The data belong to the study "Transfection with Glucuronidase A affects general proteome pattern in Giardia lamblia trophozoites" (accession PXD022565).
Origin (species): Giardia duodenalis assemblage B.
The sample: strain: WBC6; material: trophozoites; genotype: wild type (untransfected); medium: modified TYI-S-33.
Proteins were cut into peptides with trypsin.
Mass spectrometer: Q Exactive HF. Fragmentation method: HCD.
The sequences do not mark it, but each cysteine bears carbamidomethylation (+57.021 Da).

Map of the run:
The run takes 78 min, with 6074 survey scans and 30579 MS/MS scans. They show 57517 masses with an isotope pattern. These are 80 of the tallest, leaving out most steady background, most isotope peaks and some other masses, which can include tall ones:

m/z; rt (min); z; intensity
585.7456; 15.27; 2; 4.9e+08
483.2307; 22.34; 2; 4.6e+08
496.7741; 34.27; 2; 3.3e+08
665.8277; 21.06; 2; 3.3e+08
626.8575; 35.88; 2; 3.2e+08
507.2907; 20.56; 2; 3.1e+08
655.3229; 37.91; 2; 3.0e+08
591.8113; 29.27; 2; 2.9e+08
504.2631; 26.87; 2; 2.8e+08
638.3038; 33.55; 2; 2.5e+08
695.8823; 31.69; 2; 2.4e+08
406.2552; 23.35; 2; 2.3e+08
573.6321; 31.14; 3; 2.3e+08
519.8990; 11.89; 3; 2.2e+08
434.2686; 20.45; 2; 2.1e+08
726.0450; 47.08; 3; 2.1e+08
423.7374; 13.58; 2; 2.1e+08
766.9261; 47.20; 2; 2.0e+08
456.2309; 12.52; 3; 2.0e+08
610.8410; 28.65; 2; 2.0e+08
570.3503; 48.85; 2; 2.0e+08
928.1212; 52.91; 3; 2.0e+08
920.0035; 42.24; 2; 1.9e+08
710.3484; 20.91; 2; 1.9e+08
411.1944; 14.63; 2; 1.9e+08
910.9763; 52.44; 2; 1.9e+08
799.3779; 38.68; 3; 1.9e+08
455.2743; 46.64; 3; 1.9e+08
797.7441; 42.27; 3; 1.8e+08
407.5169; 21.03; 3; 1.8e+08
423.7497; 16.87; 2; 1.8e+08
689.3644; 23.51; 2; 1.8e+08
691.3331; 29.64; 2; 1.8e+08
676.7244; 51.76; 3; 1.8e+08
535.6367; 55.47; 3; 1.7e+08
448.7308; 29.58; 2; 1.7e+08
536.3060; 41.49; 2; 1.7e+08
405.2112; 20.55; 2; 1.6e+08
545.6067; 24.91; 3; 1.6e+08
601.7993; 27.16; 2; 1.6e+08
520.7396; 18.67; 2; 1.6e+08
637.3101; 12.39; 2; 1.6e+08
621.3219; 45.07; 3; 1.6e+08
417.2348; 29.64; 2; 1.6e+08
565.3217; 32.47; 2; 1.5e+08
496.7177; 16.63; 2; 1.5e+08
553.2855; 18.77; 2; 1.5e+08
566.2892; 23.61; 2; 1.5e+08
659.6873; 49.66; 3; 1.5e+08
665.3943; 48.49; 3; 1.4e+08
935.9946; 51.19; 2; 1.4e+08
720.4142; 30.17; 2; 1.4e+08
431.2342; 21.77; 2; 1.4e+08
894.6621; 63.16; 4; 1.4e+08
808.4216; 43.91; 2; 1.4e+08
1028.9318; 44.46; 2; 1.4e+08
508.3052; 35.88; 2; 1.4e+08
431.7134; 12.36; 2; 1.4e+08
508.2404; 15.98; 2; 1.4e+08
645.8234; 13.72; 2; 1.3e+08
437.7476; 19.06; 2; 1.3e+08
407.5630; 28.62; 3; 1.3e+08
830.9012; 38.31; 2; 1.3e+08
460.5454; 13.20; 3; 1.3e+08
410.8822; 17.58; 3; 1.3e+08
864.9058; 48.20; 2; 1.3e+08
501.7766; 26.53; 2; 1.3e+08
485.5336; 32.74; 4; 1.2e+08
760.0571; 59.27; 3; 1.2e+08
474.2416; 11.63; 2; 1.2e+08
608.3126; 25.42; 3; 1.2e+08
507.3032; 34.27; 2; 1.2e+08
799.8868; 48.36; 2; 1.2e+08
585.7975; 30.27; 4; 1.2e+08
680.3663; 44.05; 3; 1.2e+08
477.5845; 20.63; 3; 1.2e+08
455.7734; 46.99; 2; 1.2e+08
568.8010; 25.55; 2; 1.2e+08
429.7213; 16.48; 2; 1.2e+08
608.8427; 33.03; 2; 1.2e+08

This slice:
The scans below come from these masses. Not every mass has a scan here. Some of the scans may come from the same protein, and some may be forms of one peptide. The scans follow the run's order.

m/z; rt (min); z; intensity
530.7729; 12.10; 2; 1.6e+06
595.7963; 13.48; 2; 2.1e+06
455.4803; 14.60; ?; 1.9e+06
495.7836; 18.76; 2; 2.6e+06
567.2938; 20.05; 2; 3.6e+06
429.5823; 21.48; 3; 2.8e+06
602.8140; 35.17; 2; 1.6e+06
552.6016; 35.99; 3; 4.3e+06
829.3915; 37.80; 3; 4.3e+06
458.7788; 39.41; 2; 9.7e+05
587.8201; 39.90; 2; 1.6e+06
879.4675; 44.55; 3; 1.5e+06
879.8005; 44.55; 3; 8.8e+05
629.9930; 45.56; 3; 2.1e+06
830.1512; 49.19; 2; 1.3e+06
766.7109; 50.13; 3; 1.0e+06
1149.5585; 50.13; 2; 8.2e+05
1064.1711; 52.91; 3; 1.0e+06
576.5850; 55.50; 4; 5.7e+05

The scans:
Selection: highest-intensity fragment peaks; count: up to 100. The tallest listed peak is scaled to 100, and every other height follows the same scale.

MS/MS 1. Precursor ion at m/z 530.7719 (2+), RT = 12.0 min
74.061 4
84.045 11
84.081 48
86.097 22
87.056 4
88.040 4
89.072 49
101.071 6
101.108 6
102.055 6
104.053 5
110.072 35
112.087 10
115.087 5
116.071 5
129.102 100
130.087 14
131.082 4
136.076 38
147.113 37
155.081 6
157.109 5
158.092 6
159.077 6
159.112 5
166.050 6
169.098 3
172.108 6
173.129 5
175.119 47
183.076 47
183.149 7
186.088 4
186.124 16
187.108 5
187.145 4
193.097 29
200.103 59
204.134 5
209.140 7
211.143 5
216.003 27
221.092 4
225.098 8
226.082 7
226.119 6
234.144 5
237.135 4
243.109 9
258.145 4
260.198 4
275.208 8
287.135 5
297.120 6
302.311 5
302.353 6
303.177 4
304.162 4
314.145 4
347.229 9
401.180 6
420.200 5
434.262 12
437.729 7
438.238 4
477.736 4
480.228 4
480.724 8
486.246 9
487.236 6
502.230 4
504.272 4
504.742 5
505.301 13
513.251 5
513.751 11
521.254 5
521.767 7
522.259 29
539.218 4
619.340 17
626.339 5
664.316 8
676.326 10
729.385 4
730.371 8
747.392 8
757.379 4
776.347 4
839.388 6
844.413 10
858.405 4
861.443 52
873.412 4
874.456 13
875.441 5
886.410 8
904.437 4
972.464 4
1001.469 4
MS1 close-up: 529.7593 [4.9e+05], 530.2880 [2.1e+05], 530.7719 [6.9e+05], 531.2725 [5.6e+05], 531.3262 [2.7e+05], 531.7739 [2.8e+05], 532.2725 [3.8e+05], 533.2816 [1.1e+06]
Sequence: AQNQNASSLK, 99%
From: Protein 21.1 (QR46_0905, A0A132NZG9)
Matched peaks: 129.102: y1-H2O, 200.103: b2, 861.443: y8, 84.081: immonium K-NH3, 183.076: b2-NH3, 147.113: y1, 522.259: parent-NH3++, 86.097: immonium L/I, 619.340: y6, 130.087: y1-NH3, 505.301: y5, 434.262: y4, 84.045: immonium Q-NH3, 844.413: y8-NH3, 347.229: y3, 486.246: y9-H2O++, 747.392: y7, 730.371: y7-NH3, 521.767: parent-H2O++, 297.120: b3-NH3, 401.180: internal-QNAS, 172.108: a2, 101.108: immonium K, 101.071: immonium Q, 87.056: immonium N, 314.145: b3, 260.198: y2, 972.464: y9-NH3, 729.385: y7-H2O, 539.218: b5-NH3

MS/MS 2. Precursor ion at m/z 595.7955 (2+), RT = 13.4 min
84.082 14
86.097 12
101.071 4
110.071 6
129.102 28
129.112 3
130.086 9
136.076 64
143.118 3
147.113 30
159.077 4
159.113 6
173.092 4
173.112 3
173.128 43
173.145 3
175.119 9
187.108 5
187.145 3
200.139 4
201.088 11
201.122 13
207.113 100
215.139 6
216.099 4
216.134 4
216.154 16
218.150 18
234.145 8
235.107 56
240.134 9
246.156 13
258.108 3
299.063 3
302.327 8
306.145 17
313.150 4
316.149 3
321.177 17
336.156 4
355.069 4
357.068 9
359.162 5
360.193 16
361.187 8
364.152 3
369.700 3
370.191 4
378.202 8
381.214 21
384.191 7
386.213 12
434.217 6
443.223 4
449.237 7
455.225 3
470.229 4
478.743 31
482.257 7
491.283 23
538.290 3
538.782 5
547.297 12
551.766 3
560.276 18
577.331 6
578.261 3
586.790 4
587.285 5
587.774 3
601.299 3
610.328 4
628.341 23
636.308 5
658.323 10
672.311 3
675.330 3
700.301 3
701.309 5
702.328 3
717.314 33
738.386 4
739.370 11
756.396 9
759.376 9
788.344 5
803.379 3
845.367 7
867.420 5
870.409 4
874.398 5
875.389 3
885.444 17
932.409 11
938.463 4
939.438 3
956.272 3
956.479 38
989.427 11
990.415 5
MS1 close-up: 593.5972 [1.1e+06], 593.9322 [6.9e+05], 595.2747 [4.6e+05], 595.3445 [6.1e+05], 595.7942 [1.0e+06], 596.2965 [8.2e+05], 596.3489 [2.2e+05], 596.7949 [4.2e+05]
Sequence: AYAEQHGLSSK, 99%
Matched peaks: 207.113: a2, 136.076: immonium Y, 235.107: b2, 173.128: internal-LS-CO, 956.479: y9, 478.743: y9++, 147.113: y1, 129.102: y1-H2O, 491.283: y5, 628.341: y6, 560.276: y10++, 306.145: b3, 885.444: y8, 321.177: y3, 84.082: immonium K-NH3, 201.122: internal-LS, 86.097: immonium L/I, 739.370: y7-NH3, 201.088: internal-AE, 756.396: y7, 130.086: y1-NH3, 234.145: y2, 434.217: y8-H2O++, 110.071: immonium H, 587.285: parent-NH3++, 610.328: y6-H2O, 101.071: immonium Q, 370.191: y7-NH3++, 870.409: b8, 586.790: parent-H2O++, 443.223: y8++, 173.092: internal-AE-CO, 938.463: y9-H2O, 738.386: y7-H2O, 216.134: y2-H2O, 470.229: y9-NH3++, 939.438: b9-H2O, 369.700: y7-H2O++, 700.301: b6, 364.152: internal-YAE, 551.766: y10-NH3++, 672.311: a6, 258.108: internal-EQ

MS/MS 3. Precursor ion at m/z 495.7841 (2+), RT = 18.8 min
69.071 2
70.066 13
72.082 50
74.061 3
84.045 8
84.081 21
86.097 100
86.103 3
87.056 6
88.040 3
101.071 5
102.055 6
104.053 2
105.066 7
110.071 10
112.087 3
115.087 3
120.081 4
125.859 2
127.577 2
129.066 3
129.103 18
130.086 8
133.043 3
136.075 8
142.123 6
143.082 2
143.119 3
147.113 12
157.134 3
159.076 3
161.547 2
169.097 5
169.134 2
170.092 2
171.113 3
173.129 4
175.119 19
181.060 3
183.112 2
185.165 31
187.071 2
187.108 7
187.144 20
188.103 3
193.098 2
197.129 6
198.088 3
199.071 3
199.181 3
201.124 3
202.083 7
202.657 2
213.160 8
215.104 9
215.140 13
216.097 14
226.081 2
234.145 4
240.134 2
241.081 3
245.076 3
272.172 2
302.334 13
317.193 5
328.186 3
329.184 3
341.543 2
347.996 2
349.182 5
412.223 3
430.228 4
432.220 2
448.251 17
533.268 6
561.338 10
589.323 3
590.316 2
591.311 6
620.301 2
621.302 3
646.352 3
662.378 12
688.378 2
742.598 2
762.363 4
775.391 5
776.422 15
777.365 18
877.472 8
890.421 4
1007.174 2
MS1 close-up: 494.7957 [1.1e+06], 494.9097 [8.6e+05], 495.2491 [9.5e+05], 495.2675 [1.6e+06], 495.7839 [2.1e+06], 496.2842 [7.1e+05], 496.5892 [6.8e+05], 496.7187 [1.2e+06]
Sequence: ITNTIVSSR, 99%
From: Protein 21.1 (QR46_0905, A0A132NZG9)
Matched peaks: 86.097: immonium L/I, 72.082: immonium V, 185.165: internal-IV-CO, 187.144: a2, 175.119: y1, 448.251: y4, 776.422: y7, 216.097: internal-TN, 215.140: b2, 662.378: y6, 561.338: y5, 877.472: y8, 213.160: internal-IV, 187.108: internal-VS, 87.056: immonium N, 197.129: b2-H2O, 349.182: y3, 169.097: internal-VS-H2O, 430.228: b4, 188.103: internal-TN-CO, 74.061: immonium T, 329.184: b3, 412.223: b4-H2O, 112.087: immonium R-NH3, 198.088: internal-TN-H2O
Apparently also in the isolation window: VDELTDAAR [z=2] - 215.104: b2, 317.193: y3, 432.220: y4, 533.268: y5, 646.352: y6, 775.391: y7, 890.421: y8

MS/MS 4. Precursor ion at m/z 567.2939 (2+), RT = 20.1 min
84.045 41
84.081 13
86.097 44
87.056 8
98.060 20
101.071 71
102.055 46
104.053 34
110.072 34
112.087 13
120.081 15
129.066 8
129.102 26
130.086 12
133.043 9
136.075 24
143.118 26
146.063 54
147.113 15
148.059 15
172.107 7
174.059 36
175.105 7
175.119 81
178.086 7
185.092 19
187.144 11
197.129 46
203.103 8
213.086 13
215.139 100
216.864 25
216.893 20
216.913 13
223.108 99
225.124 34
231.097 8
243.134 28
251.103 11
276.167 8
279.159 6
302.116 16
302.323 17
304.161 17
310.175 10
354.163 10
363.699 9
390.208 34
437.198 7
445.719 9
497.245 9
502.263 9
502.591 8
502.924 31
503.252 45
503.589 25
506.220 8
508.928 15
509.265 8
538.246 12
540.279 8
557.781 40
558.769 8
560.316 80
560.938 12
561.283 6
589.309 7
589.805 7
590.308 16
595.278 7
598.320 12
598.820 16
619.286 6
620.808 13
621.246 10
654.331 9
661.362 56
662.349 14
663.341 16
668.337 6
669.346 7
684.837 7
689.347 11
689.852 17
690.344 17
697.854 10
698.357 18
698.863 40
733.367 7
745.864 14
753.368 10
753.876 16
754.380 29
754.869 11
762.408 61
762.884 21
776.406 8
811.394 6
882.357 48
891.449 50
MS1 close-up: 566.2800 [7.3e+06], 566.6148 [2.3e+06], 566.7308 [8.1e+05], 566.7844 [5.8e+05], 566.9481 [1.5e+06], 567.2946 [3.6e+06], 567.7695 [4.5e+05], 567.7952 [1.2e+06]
Sequence: ELETTGINTR, 99%
From: Protein 21.1 (QR46_0905, A0A132NZG9)
Matched peaks: 215.139: a2, 175.119: y1, 560.316: y5, 762.408: y7, 661.362: y6, 891.449: y8, 102.055: a1, 86.097: immonium L/I, 84.045: immonium E-H2O, 225.124: b2-H2O, 390.208: y3, 243.134: b2, 112.087: immonium R-NH3, 354.163: b3-H2O, 87.056: immonium N, 276.167: y2

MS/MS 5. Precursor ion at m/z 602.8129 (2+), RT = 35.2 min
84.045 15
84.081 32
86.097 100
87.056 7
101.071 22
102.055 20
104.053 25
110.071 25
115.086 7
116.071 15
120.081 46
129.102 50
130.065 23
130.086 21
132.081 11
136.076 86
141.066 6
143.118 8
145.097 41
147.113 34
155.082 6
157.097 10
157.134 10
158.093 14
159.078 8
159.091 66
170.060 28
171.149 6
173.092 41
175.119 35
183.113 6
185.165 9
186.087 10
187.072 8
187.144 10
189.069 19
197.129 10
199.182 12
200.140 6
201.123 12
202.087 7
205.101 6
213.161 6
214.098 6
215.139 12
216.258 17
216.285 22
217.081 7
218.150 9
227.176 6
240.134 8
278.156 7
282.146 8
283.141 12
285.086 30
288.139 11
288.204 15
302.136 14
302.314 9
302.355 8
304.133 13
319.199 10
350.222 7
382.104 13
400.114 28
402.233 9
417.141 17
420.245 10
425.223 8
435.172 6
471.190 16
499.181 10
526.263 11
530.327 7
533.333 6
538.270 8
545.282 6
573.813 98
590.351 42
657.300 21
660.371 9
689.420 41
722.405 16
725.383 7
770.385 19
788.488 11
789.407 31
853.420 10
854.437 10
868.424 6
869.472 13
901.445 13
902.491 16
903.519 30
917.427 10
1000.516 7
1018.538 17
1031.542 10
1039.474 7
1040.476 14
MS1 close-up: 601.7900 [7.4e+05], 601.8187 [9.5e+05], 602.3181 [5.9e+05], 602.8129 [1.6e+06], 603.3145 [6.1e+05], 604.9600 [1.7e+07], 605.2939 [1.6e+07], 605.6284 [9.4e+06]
Sequence: WDDVVGLTTAK, 99%
From: Putative AAA family protein (QR46_4172, A0A132NP98)
Matched peaks: 86.097: immonium L/I, 159.091: immonium W, 129.102: y1-H2O, 590.351: y6, 689.420: y7, 147.113: y1, 84.081: immonium K-NH3, 903.519: y9, 130.086: y1-NH3, 1018.538: y10, 417.141: b3, 201.123: y2-NH3, 788.488: y8, 319.199: y3, 420.245: y4, 218.150: y2, 402.233: y4-H2O, 533.333: y5, 200.140: y2-H2O, 868.424: b8-H2O

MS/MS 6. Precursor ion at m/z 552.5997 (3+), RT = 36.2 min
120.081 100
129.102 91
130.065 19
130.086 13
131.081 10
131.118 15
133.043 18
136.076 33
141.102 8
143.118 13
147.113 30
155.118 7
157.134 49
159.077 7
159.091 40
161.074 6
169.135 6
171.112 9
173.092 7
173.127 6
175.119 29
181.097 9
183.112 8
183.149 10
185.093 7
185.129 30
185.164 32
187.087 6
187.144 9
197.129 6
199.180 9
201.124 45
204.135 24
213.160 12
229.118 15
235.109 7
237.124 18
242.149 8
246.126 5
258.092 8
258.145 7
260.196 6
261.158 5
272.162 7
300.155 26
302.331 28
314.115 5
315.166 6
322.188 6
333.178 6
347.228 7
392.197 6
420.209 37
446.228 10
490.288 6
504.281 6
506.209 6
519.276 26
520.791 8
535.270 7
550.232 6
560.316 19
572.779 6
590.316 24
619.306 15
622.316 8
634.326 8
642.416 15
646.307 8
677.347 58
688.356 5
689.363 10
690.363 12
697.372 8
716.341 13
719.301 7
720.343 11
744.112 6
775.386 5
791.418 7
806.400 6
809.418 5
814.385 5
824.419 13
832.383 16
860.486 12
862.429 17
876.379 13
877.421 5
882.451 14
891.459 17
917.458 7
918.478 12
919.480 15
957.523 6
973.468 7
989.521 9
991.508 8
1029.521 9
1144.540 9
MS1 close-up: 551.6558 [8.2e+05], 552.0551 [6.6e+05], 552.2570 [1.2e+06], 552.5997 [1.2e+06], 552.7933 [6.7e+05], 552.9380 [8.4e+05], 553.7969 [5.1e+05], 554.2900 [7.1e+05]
Sequence: IKDSDSWFSAVSEGK, 99%
Matched peaks: 120.081: immonium F, 129.102: y1-H2O, 677.347: y7, 159.091: immonium W, 420.209: y4, 147.113: y1, 519.276: y5, 204.135: y2, 590.316: y6, 832.383: b7, 824.419: y8, 130.086: y1-NH3, 646.307: b6, 258.145: internal-SAV, 333.178: y3, 315.166: y3-H2O, 806.400: y8-H2O
Apparently also in the isolation window: IADLVDFGQHTVQGR [z=3] - 175.119: y1, 185.129: b2, 300.155: b3, 560.316: y5, 697.372: y6, 882.451: y8, 1029.521: y9

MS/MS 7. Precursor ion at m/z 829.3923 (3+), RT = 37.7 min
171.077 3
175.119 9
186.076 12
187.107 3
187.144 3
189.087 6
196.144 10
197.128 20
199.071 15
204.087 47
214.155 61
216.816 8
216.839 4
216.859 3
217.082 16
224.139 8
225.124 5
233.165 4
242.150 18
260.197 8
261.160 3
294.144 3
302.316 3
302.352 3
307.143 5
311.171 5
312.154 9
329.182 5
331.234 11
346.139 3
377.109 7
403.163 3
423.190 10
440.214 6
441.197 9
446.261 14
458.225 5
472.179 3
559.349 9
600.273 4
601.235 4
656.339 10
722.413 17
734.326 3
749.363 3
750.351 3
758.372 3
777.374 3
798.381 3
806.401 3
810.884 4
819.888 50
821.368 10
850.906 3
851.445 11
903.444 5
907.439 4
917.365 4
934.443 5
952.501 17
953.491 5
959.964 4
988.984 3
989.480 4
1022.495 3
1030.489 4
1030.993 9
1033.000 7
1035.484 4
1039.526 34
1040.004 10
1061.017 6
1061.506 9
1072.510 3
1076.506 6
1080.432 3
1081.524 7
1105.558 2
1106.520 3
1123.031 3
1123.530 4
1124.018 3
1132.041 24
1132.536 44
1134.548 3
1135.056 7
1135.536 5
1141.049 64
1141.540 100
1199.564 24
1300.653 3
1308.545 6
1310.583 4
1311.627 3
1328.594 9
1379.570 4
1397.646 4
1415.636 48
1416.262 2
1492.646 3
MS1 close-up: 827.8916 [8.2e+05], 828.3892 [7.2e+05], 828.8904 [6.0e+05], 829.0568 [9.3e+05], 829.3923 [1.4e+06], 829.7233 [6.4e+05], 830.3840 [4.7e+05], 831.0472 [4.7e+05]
Sequence: IKDMCLAAFQSDATISNEDQTK, 50%
From: Protein 21.1 (QR46_0905, A0A132NZG9), if the peptide is right
Matched peaks: 821.368: y7, 903.444: b8, 934.443: y8, 1035.484: y9, 1106.520: y10, 734.326: y6

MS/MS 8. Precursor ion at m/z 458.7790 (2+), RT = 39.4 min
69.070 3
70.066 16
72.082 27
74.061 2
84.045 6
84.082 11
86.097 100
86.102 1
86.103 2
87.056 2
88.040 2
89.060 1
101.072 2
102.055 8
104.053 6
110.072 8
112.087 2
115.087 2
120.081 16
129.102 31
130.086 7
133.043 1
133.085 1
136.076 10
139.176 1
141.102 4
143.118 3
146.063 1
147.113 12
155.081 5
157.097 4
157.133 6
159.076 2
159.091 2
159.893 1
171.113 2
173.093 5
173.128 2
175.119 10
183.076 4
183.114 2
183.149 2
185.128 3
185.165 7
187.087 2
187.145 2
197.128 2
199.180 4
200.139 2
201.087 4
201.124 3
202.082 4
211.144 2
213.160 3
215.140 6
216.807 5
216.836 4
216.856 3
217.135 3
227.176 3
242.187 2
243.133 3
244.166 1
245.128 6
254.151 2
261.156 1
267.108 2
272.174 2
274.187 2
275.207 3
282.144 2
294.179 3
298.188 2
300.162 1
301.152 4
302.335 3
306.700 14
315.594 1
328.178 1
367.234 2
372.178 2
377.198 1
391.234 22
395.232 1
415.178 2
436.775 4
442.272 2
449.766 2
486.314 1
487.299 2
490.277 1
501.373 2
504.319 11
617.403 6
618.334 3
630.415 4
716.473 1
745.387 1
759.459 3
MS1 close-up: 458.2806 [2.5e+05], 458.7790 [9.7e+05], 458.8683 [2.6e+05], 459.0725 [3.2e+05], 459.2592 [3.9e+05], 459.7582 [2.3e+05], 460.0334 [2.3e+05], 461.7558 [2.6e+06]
Sequence: EAVILPFK, 99%
From: Putative AAA family protein (QR46_4172, A0A132NP98)
Matched peaks: 86.097: immonium L/I, 129.102: y1-H2O, 72.082: immonium V, 391.234: y3, 70.066: immonium P, 120.081: immonium F, 147.113: y1, 504.319: y4, 84.082: immonium K-NH3, 102.055: a1, 130.086: y1-NH3, 185.165: internal-VI-CO, 84.045: immonium E-H2O, 617.403: y5, 245.128: internal-PF, 173.093: a2, 201.087: b2, 183.076: b2-H2O, 199.180: internal-IL-CO, 213.160: internal-VI, 227.176: internal-IL, 217.135: internal-PF-CO, 294.179: y2, 143.118: internal-AV-CO, 183.149: internal-LP-CO, 211.144: internal-LP, 171.113: internal-AV, 282.144: b3-H2O, 716.473: y6, 395.232: b4-H2O

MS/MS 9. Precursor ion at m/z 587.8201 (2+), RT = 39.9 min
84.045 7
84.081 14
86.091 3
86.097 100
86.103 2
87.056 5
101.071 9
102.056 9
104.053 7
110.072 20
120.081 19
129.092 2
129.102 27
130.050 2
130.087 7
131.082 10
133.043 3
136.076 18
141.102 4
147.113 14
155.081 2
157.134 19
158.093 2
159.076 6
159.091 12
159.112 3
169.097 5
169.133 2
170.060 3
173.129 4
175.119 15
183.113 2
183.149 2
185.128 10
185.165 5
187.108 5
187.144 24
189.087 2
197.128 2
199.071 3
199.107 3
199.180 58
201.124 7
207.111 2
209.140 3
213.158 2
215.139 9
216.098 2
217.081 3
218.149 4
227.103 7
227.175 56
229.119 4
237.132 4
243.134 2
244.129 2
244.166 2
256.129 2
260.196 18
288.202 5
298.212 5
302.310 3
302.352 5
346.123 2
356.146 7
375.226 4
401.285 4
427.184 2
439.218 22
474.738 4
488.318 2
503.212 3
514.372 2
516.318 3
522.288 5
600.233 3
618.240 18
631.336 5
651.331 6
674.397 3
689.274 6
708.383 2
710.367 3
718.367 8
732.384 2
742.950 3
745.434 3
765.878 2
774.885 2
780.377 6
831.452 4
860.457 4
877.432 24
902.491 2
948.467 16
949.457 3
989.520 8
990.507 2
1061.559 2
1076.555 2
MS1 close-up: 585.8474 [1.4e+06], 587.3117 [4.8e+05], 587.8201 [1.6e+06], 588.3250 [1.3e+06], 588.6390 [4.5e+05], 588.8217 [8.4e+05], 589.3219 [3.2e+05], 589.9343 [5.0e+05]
Sequence: LLAPEEFDIK, 99%
From: Protein 21.1 (QR46_0905, A0A132NZG9)
Matched peaks: 86.097: immonium L/I, 199.180: a2, 227.175: b2, 129.102: y1-H2O, 877.432: y7, 439.218: y7++, 120.081: immonium F, 157.134: internal-LA-CO, 260.196: y2, 618.240: internal-PEEFD, 948.467: y8, 147.113: y1, 84.081: immonium K-NH3, 185.128: internal-LA, 102.056: immonium E, 227.103: internal-PE, 84.045: immonium E-H2O, 130.087: y1-NH3, 201.124: internal-DI-CO, 356.146: internal-PEE, 780.377: y6, 651.331: y5, 169.097: internal-AP, 298.212: b3, 522.288: y4, 375.226: y3, 141.102: internal-AP-CO, 229.119: internal-DI, 474.738: y8++, 199.107: internal-PE-CO, 503.212: internal-PEEF, 1061.559: y9, 427.184: internal-APEE

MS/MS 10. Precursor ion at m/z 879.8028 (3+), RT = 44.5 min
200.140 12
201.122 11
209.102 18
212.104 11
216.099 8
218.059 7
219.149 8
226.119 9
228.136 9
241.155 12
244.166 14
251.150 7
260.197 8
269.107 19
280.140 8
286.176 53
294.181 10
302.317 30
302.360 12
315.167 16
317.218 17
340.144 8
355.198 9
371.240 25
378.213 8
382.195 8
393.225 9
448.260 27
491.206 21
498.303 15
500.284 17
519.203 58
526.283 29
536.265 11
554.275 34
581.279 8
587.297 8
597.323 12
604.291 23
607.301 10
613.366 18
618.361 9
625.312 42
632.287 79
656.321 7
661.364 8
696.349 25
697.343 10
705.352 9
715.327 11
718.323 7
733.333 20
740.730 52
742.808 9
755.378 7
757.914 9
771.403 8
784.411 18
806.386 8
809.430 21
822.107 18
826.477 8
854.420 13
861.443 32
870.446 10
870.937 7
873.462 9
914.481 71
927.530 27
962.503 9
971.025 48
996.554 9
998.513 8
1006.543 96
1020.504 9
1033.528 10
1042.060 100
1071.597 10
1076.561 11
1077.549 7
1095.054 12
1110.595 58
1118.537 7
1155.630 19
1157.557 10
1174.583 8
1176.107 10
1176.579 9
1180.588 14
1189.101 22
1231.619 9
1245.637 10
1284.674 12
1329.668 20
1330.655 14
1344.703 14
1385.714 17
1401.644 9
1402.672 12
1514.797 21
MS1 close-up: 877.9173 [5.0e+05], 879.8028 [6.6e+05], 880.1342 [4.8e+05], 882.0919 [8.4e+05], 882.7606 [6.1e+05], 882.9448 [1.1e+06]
Sequence: TALMHAAIANQGICIRPLAGEMGLK isolated at M+1, 99%
From: Protein 21.1 (QR46_0905, A0A132NZG9)
Matched peaks: 1042.060: y20++, 1006.543: y19++, 914.481: y17++, 1110.595: y21++, 286.176: b3, 971.025: y18++, 625.312: b6, 554.275: b5, 861.443: b16++, 526.283: a5, 448.260: y4, 696.349: b7, 1189.101: b23++, 809.430: b8, 1514.797: y14, 269.107: internal-MH, 784.411: y22+++, 209.102: internal-HA, 822.107: y23+++, 317.218: y3, 1344.703: y12, 1180.588: b23-NH3++, 1095.054: b21++, 536.265: b5-H2O, 1176.107: y22++, 870.446: y16-NH3++, 607.301: b6-H2O, 1071.597: y10, 1245.637: b24++, 393.225: internal-HAAI, 705.352: y7, 962.503: y18-NH3++, 757.914: y14++, 873.462: parent-H2O+++, 340.144: internal-MHA, 260.197: y2, 280.140: internal-HAA

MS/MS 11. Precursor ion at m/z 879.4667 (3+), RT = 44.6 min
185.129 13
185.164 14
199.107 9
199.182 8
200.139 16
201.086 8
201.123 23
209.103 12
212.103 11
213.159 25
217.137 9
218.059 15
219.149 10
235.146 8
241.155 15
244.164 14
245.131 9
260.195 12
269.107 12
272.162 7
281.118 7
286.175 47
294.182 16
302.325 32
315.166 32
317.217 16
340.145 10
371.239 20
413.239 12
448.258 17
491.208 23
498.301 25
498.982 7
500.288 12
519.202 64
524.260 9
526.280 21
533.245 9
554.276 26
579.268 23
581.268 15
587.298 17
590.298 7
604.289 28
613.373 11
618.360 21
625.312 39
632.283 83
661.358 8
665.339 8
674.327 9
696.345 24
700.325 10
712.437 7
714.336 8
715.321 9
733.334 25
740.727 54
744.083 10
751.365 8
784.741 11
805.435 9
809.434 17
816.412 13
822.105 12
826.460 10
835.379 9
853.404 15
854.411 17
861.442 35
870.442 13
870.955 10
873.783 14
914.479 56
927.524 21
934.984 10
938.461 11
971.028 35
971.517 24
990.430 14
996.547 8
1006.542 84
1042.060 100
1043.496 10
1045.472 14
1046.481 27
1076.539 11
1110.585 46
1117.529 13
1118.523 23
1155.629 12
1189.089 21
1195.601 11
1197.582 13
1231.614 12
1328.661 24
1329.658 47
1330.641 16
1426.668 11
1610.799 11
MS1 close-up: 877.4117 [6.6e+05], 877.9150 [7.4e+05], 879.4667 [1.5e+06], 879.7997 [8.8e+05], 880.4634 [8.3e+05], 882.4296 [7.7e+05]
Sequence: TALMHAAIANQGICIRPLAGEMGLK, 90%
From: Protein 21.1 (QR46_0905, A0A132NZG9)
Matched peaks: 1042.060: y20++, 1006.542: y19++, 914.479: y17++, 286.175: b3, 1110.585: y21++, 625.312: b6, 971.028: y18++, 861.442: b16++, 554.276: b5, 696.345: b7, 526.280: a5, 1189.089: b23++, 809.434: b8, 448.258: y4, 317.217: y3, 873.783: parent-NH3+++, 870.442: y16-NH3++, 822.105: y23+++, 260.195: y2, 340.145: internal-MHA, 590.298: b12++
Apparently also in the isolation window: TGLTTEDITNVIEPVR [z=2] - 371.239: y3, 712.437: y6, 927.524: y8, 1155.629: y10

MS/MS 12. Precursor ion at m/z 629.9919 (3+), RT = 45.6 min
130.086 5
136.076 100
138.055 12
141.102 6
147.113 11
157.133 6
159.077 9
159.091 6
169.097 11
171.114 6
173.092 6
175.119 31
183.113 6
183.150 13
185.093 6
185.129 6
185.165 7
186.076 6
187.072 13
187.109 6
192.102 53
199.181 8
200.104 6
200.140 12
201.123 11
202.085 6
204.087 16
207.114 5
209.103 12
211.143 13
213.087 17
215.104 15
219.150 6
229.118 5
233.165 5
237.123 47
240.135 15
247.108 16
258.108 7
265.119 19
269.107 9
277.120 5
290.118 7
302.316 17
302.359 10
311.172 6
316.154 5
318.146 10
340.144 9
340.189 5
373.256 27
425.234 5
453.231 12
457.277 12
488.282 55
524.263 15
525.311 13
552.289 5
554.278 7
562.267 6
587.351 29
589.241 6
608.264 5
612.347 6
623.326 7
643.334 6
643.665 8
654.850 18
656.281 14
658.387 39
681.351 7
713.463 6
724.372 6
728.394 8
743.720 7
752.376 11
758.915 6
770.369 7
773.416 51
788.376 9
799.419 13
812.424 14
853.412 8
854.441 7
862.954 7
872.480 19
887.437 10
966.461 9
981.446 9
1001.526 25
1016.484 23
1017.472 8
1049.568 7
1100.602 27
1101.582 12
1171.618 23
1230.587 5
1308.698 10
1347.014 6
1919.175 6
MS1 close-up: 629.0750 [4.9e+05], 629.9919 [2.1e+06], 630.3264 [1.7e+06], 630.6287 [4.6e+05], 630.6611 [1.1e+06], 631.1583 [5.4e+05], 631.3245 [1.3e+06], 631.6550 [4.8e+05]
Sequence: YTALMHAVEVDAVDVVR, 99%
From: Protein 21.1 (QR46_0905, A0A132NZG9)
Matched peaks: 136.076: immonium Y, 488.282: y4, 773.416: y7, 237.123: a2, 658.387: y6, 175.119: y1, 587.351: y5, 373.256: y3, 1100.602: y10, 1001.526: y9, 1171.618: y11, 1016.484: b9, 872.480: y8, 265.119: b2, 654.850: y12++, 247.108: b2-H2O, 215.104: internal-VD, 812.424: y15++, 187.072: internal-DA, 453.231: internal-ALMH, 209.103: internal-HA, 201.123: internal-VE-CO, 887.437: b8, 318.146: b3-H2O, 1308.698: y12, 788.376: b7, 340.144: internal-MHA, 269.107: internal-MH, 159.077: internal-DA-CO, 862.954: y16++, 854.441: y16-NH3++, 770.369: b7-H2O, 187.109: internal-VD-CO, 173.092: internal-TA, 185.129: internal-AL, 562.267: b5-H2O, 171.114: internal-AV, 157.133: internal-AL-CO, 1230.587: b11, 229.118: internal-VE

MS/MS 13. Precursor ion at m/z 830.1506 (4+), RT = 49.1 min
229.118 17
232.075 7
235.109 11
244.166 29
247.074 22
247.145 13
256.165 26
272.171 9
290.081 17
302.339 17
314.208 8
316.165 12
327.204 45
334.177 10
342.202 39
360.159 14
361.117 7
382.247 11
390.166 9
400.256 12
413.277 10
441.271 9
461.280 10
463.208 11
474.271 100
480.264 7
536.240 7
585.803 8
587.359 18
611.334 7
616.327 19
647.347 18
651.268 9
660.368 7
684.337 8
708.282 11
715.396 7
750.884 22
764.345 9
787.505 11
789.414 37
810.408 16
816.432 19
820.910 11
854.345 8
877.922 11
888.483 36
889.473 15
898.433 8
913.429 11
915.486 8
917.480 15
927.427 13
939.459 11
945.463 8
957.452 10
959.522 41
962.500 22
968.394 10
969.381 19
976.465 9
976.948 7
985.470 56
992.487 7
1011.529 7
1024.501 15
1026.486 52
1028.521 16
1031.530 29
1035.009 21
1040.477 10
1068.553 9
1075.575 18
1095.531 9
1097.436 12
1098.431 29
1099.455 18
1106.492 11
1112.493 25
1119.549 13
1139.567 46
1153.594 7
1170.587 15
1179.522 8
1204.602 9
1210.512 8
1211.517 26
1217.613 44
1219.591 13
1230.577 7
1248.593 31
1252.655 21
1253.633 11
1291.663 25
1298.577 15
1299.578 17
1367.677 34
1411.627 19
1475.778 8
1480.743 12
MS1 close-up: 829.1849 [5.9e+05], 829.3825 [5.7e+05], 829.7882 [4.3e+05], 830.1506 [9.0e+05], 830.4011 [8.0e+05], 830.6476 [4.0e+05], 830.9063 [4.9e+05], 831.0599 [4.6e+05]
Sequence: KGLTPYEVACEVGSANCIDILSEYGETGKR isolated at M+1, 99%
From: Protein 21.1 (QR46_0905, A0A132NZG9)
Matched peaks: 985.470: y18++, 1026.486: y9, 1139.567: y10, 959.522: b9, 342.202: internal-IDI, 789.414: b7, 888.483: b8, 1367.677: y12, 1248.593: b11, 1252.655: y11, 1035.009: y19++, 647.347: y6, 810.408: y7, 1119.549: b10, 400.256: b4, 1480.743: y13, 382.247: b4-H2O, 939.459: y8, 820.910: y14++, 877.922: y15++, 913.429: y16++, 461.280: y4, 390.166: internal-PYE, 976.465: y18-H2O++, 684.337: y12++, 1179.522: y21++, 314.208: internal-ILS, 976.948: y18-NH3++, 361.117: internal-ACE, 660.368: b6, 480.264: b9++, 1230.577: b11-H2O

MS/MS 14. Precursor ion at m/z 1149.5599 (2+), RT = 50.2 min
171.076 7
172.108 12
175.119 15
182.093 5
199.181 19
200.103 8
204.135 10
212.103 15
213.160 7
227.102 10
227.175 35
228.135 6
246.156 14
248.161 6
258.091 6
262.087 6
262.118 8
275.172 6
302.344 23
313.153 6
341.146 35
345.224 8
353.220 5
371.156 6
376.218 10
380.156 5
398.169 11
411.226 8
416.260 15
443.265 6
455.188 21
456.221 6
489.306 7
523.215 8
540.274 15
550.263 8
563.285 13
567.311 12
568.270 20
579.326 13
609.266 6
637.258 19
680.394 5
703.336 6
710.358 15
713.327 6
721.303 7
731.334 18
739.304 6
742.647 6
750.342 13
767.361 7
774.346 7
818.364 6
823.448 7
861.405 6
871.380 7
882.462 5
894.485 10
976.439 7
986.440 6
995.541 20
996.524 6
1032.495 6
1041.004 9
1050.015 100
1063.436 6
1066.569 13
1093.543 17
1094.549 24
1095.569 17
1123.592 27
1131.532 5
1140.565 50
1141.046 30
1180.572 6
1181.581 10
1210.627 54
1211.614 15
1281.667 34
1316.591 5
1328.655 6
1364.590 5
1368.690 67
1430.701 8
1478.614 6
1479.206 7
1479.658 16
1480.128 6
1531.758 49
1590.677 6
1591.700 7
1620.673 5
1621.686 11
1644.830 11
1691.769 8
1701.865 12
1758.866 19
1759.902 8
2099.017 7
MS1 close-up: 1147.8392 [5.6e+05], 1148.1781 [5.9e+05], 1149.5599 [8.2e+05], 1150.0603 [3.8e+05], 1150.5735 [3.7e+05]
Sequence: QAPGGEGGLYSASGATALMYAVAR, 99%
From: Protein 21.1 (QR46_0905, A0A132NZG9)
Matched peaks: 1050.015: y22++, 1368.690: y14, 1210.627: y12, 1140.565: parent-H2O++, 1531.758: y15, 341.146: internal-PGGE, 1281.667: y13, 1141.046: parent-NH3++, 1123.592: y11, 455.188: internal-PGGEGG, 995.541: y9, 1758.866: y18, 637.258: b8-NH3, 175.119: y1, 212.103: internal-PGG, 416.260: y4, 710.358: y6, 246.156: y2, 1066.569: y10, 579.326: y5, 750.342: b9-NH3, 172.108: a2, 1701.865: y17, 1644.830: y16, 398.169: internal-PGGEG, 894.485: y8, 1041.004: y22-H2O++, 523.215: b6-NH3, 345.224: y3, 200.103: b2, 2099.017: y22, 823.448: y7, 767.361: b9, 228.135: internal-GGL, 182.093: b2-H2O

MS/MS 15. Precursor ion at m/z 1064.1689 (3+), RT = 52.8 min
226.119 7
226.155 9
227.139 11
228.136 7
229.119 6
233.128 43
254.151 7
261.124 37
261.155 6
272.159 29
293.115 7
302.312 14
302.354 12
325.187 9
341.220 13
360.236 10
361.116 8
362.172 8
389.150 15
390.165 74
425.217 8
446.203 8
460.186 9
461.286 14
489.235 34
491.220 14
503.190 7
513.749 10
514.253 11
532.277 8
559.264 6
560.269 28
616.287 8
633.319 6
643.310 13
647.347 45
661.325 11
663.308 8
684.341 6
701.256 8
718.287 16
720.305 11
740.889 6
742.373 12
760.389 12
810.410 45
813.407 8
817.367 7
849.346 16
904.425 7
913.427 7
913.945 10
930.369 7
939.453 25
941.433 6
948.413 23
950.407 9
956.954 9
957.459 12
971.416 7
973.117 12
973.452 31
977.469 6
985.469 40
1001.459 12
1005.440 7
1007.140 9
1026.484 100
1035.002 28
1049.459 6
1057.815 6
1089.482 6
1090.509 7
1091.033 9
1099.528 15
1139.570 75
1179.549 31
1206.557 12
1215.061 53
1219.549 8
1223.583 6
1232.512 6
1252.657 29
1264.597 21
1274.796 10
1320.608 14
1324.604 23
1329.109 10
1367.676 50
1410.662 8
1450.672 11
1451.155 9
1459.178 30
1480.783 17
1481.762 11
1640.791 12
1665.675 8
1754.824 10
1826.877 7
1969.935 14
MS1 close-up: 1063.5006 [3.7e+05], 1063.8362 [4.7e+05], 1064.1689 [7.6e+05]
Sequence: GLTPYEVACEVGSANCIDILSEYGETGKR isolated at M+2, 99%
From: Protein 21.1 (QR46_0905, A0A132NZG9)
Matched peaks: 1026.484: y9, 1139.570: y10, 390.165: internal-PYE, 1215.061: y22++, 1367.676: y12, 647.347: y6, 810.410: y7, 233.128: internal-PY-CO, 985.469: y18++, 261.124: internal-PY, 489.235: internal-PYEV, 973.452: b9-H2O, 1179.549: y21++, 1459.178: y26++, 272.159: b3, 1252.657: y11, 1035.002: y19++, 560.269: internal-PYEVA, 939.453: y8, 1264.597: y23++, 1480.783: y13, 1099.528: y20++, 389.150: internal-CEV, 1969.935: y18, 461.286: y4, 1320.608: y24-NH3++, 643.310: b6-H2O, 973.117: y26+++, 1640.791: y14, 742.373: b7-H2O, 1206.557: y22-NH3++, 957.459: y17++ 13C, 760.389: b7, 720.305: internal-PYEVAC, 661.325: b6, 514.253: y9++ 13C, 1450.672: y26-NH3++, 360.236: y3, 1754.824: y15, 1329.109: y24++, 513.749: y9++, 460.186: internal-EVAC, 956.954: y17++, 532.277: b5, 362.172: internal-TPY, 1410.662: y25++, 813.407: b8-H2O, 361.116: internal-ACE, 1219.549: b11, 503.190: internal-NCID, 904.425: y16-H2O++, 254.151: b3-H2O, 293.115: internal-YE, 1090.509: y20-H2O++, 913.427: y16++, 740.889: y13++, 684.341: y12++, 229.119: internal-EV, 1057.815: parent-NH3+++

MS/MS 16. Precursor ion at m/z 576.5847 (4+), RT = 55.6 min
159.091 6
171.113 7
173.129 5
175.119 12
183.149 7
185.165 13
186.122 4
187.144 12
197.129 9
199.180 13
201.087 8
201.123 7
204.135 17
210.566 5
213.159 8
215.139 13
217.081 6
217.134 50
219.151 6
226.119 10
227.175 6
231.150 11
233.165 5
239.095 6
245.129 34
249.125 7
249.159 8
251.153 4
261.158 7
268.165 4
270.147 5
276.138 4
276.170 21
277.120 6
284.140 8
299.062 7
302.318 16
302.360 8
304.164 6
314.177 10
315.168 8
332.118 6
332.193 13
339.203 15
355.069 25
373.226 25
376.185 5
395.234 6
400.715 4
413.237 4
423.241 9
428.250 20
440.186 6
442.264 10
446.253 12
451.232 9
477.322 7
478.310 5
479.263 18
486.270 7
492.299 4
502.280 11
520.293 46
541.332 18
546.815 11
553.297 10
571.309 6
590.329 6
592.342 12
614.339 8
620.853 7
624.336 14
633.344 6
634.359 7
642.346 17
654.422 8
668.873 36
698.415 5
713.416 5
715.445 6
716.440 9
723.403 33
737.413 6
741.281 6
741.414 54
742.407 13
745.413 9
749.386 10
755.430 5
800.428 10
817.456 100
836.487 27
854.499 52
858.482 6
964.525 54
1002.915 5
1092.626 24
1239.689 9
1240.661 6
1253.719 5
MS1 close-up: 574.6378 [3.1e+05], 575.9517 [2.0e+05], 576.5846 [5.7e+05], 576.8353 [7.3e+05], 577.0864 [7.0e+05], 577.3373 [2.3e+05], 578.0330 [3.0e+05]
Sequence: EALKEAVILPFKFPQLFQGK, 99%
From: Putative AAA family protein (QR46_4172, A0A132NP98)
Matched peaks: 817.456: y7, 964.525: y8, 741.414: b7, 854.499: b8, 217.134: internal-PF-CO, 520.293: internal-PFKF, 668.873: y11++, 245.129: internal-PF, 723.403: b7-H2O, 836.487: b8-H2O, 373.226: internal-PFK, 1092.626: y9, 276.170: internal-FK, 428.250: internal-KEAV, 479.263: y4, 204.135: y2, 642.346: b6, 339.203: internal-PQL, 624.336: b6-H2O, 185.165: internal-VI-CO, 332.193: y3, 199.180: internal-IL-CO, 446.253: y11+++, 592.342: y5, 546.815: y9++, 553.297: b5-H2O, 800.428: y7-NH3, 226.119: internal-PQ, 442.264: b4, 423.241: internal-FKF, 1239.689: y10, 201.087: b2, 315.168: y3-NH3, 213.159: internal-VI, 486.270: internal-FPQL, 171.113: internal-AV, 261.158: internal-LF, 227.175: internal-IL, 571.309: b5, 713.416: a7, 233.165: internal-LF-CO, 186.122: y2-H2O, 413.237: internal-EAVI, 400.715: y7-NH3++

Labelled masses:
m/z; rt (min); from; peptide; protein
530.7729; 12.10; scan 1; AQNQNASSLK; Protein 21.1 (A0A132NZG9)
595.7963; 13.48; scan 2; AYAEQHGLSSK; -
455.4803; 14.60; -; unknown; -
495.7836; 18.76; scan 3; ITNTIVSSR; Protein 21.1 (A0A132NZG9)
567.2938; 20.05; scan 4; ELETTGINTR; Protein 21.1 (A0A132NZG9)
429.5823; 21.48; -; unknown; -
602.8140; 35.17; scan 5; WDDVVGLTTAK; Putative AAA family protein (A0A132NP98)
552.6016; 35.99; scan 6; IKDSDSWFSAVSEGK; -
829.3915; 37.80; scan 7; IKDMCLAAFQSDATISNEDQTK (only a guess); Protein 21.1 (A0A132NZG9), if the peptide is right
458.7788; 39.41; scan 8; EAVILPFK; Putative AAA family protein (A0A132NP98)
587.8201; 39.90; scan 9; LLAPEEFDIK; Protein 21.1 (A0A132NZG9)
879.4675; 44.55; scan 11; TALMHAAIANQGICIRPLAGEMGLK; Protein 21.1 (A0A132NZG9)
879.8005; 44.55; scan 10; TALMHAAIANQGICIRPLAGEMGLK isolated at M+1; Protein 21.1 (A0A132NZG9)
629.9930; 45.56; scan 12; YTALMHAVEVDAVDVVR; Protein 21.1 (A0A132NZG9)
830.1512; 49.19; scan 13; KGLTPYEVACEVGSANCIDILSEYGETGKR isolated at M+1; Protein 21.1 (A0A132NZG9)
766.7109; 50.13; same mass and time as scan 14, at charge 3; QAPGGEGGLYSASGATALMYAVAR; Protein 21.1 (A0A132NZG9)
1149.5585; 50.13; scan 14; QAPGGEGGLYSASGATALMYAVAR; Protein 21.1 (A0A132NZG9)
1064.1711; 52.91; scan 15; GLTPYEVACEVGSANCIDILSEYGETGKR isolated at M+2; Protein 21.1 (A0A132NZG9)
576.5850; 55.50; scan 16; EALKEAVILPFKFPQLFQGK; Putative AAA family protein (A0A132NP98)

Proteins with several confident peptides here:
- Scans 1, 3, 4, 9, 10, 11, 12, 13, 14 and 15: 9 peptides of Protein 21.1 (QR46_0905, A0A132NZG9). These scans cover residues 65-74, 89-113, 443-451, 528-537, 577-600, 1105-1114, 1117-1146 and 1268-1284 of its 1853 residues. Scan 7 may belong here too.
- Scans 5, 8 and 16: 3 peptides of Putative AAA family protein (QR46_4172, A0A132NP98). These scans cover residues 154-184 of its 454 residues.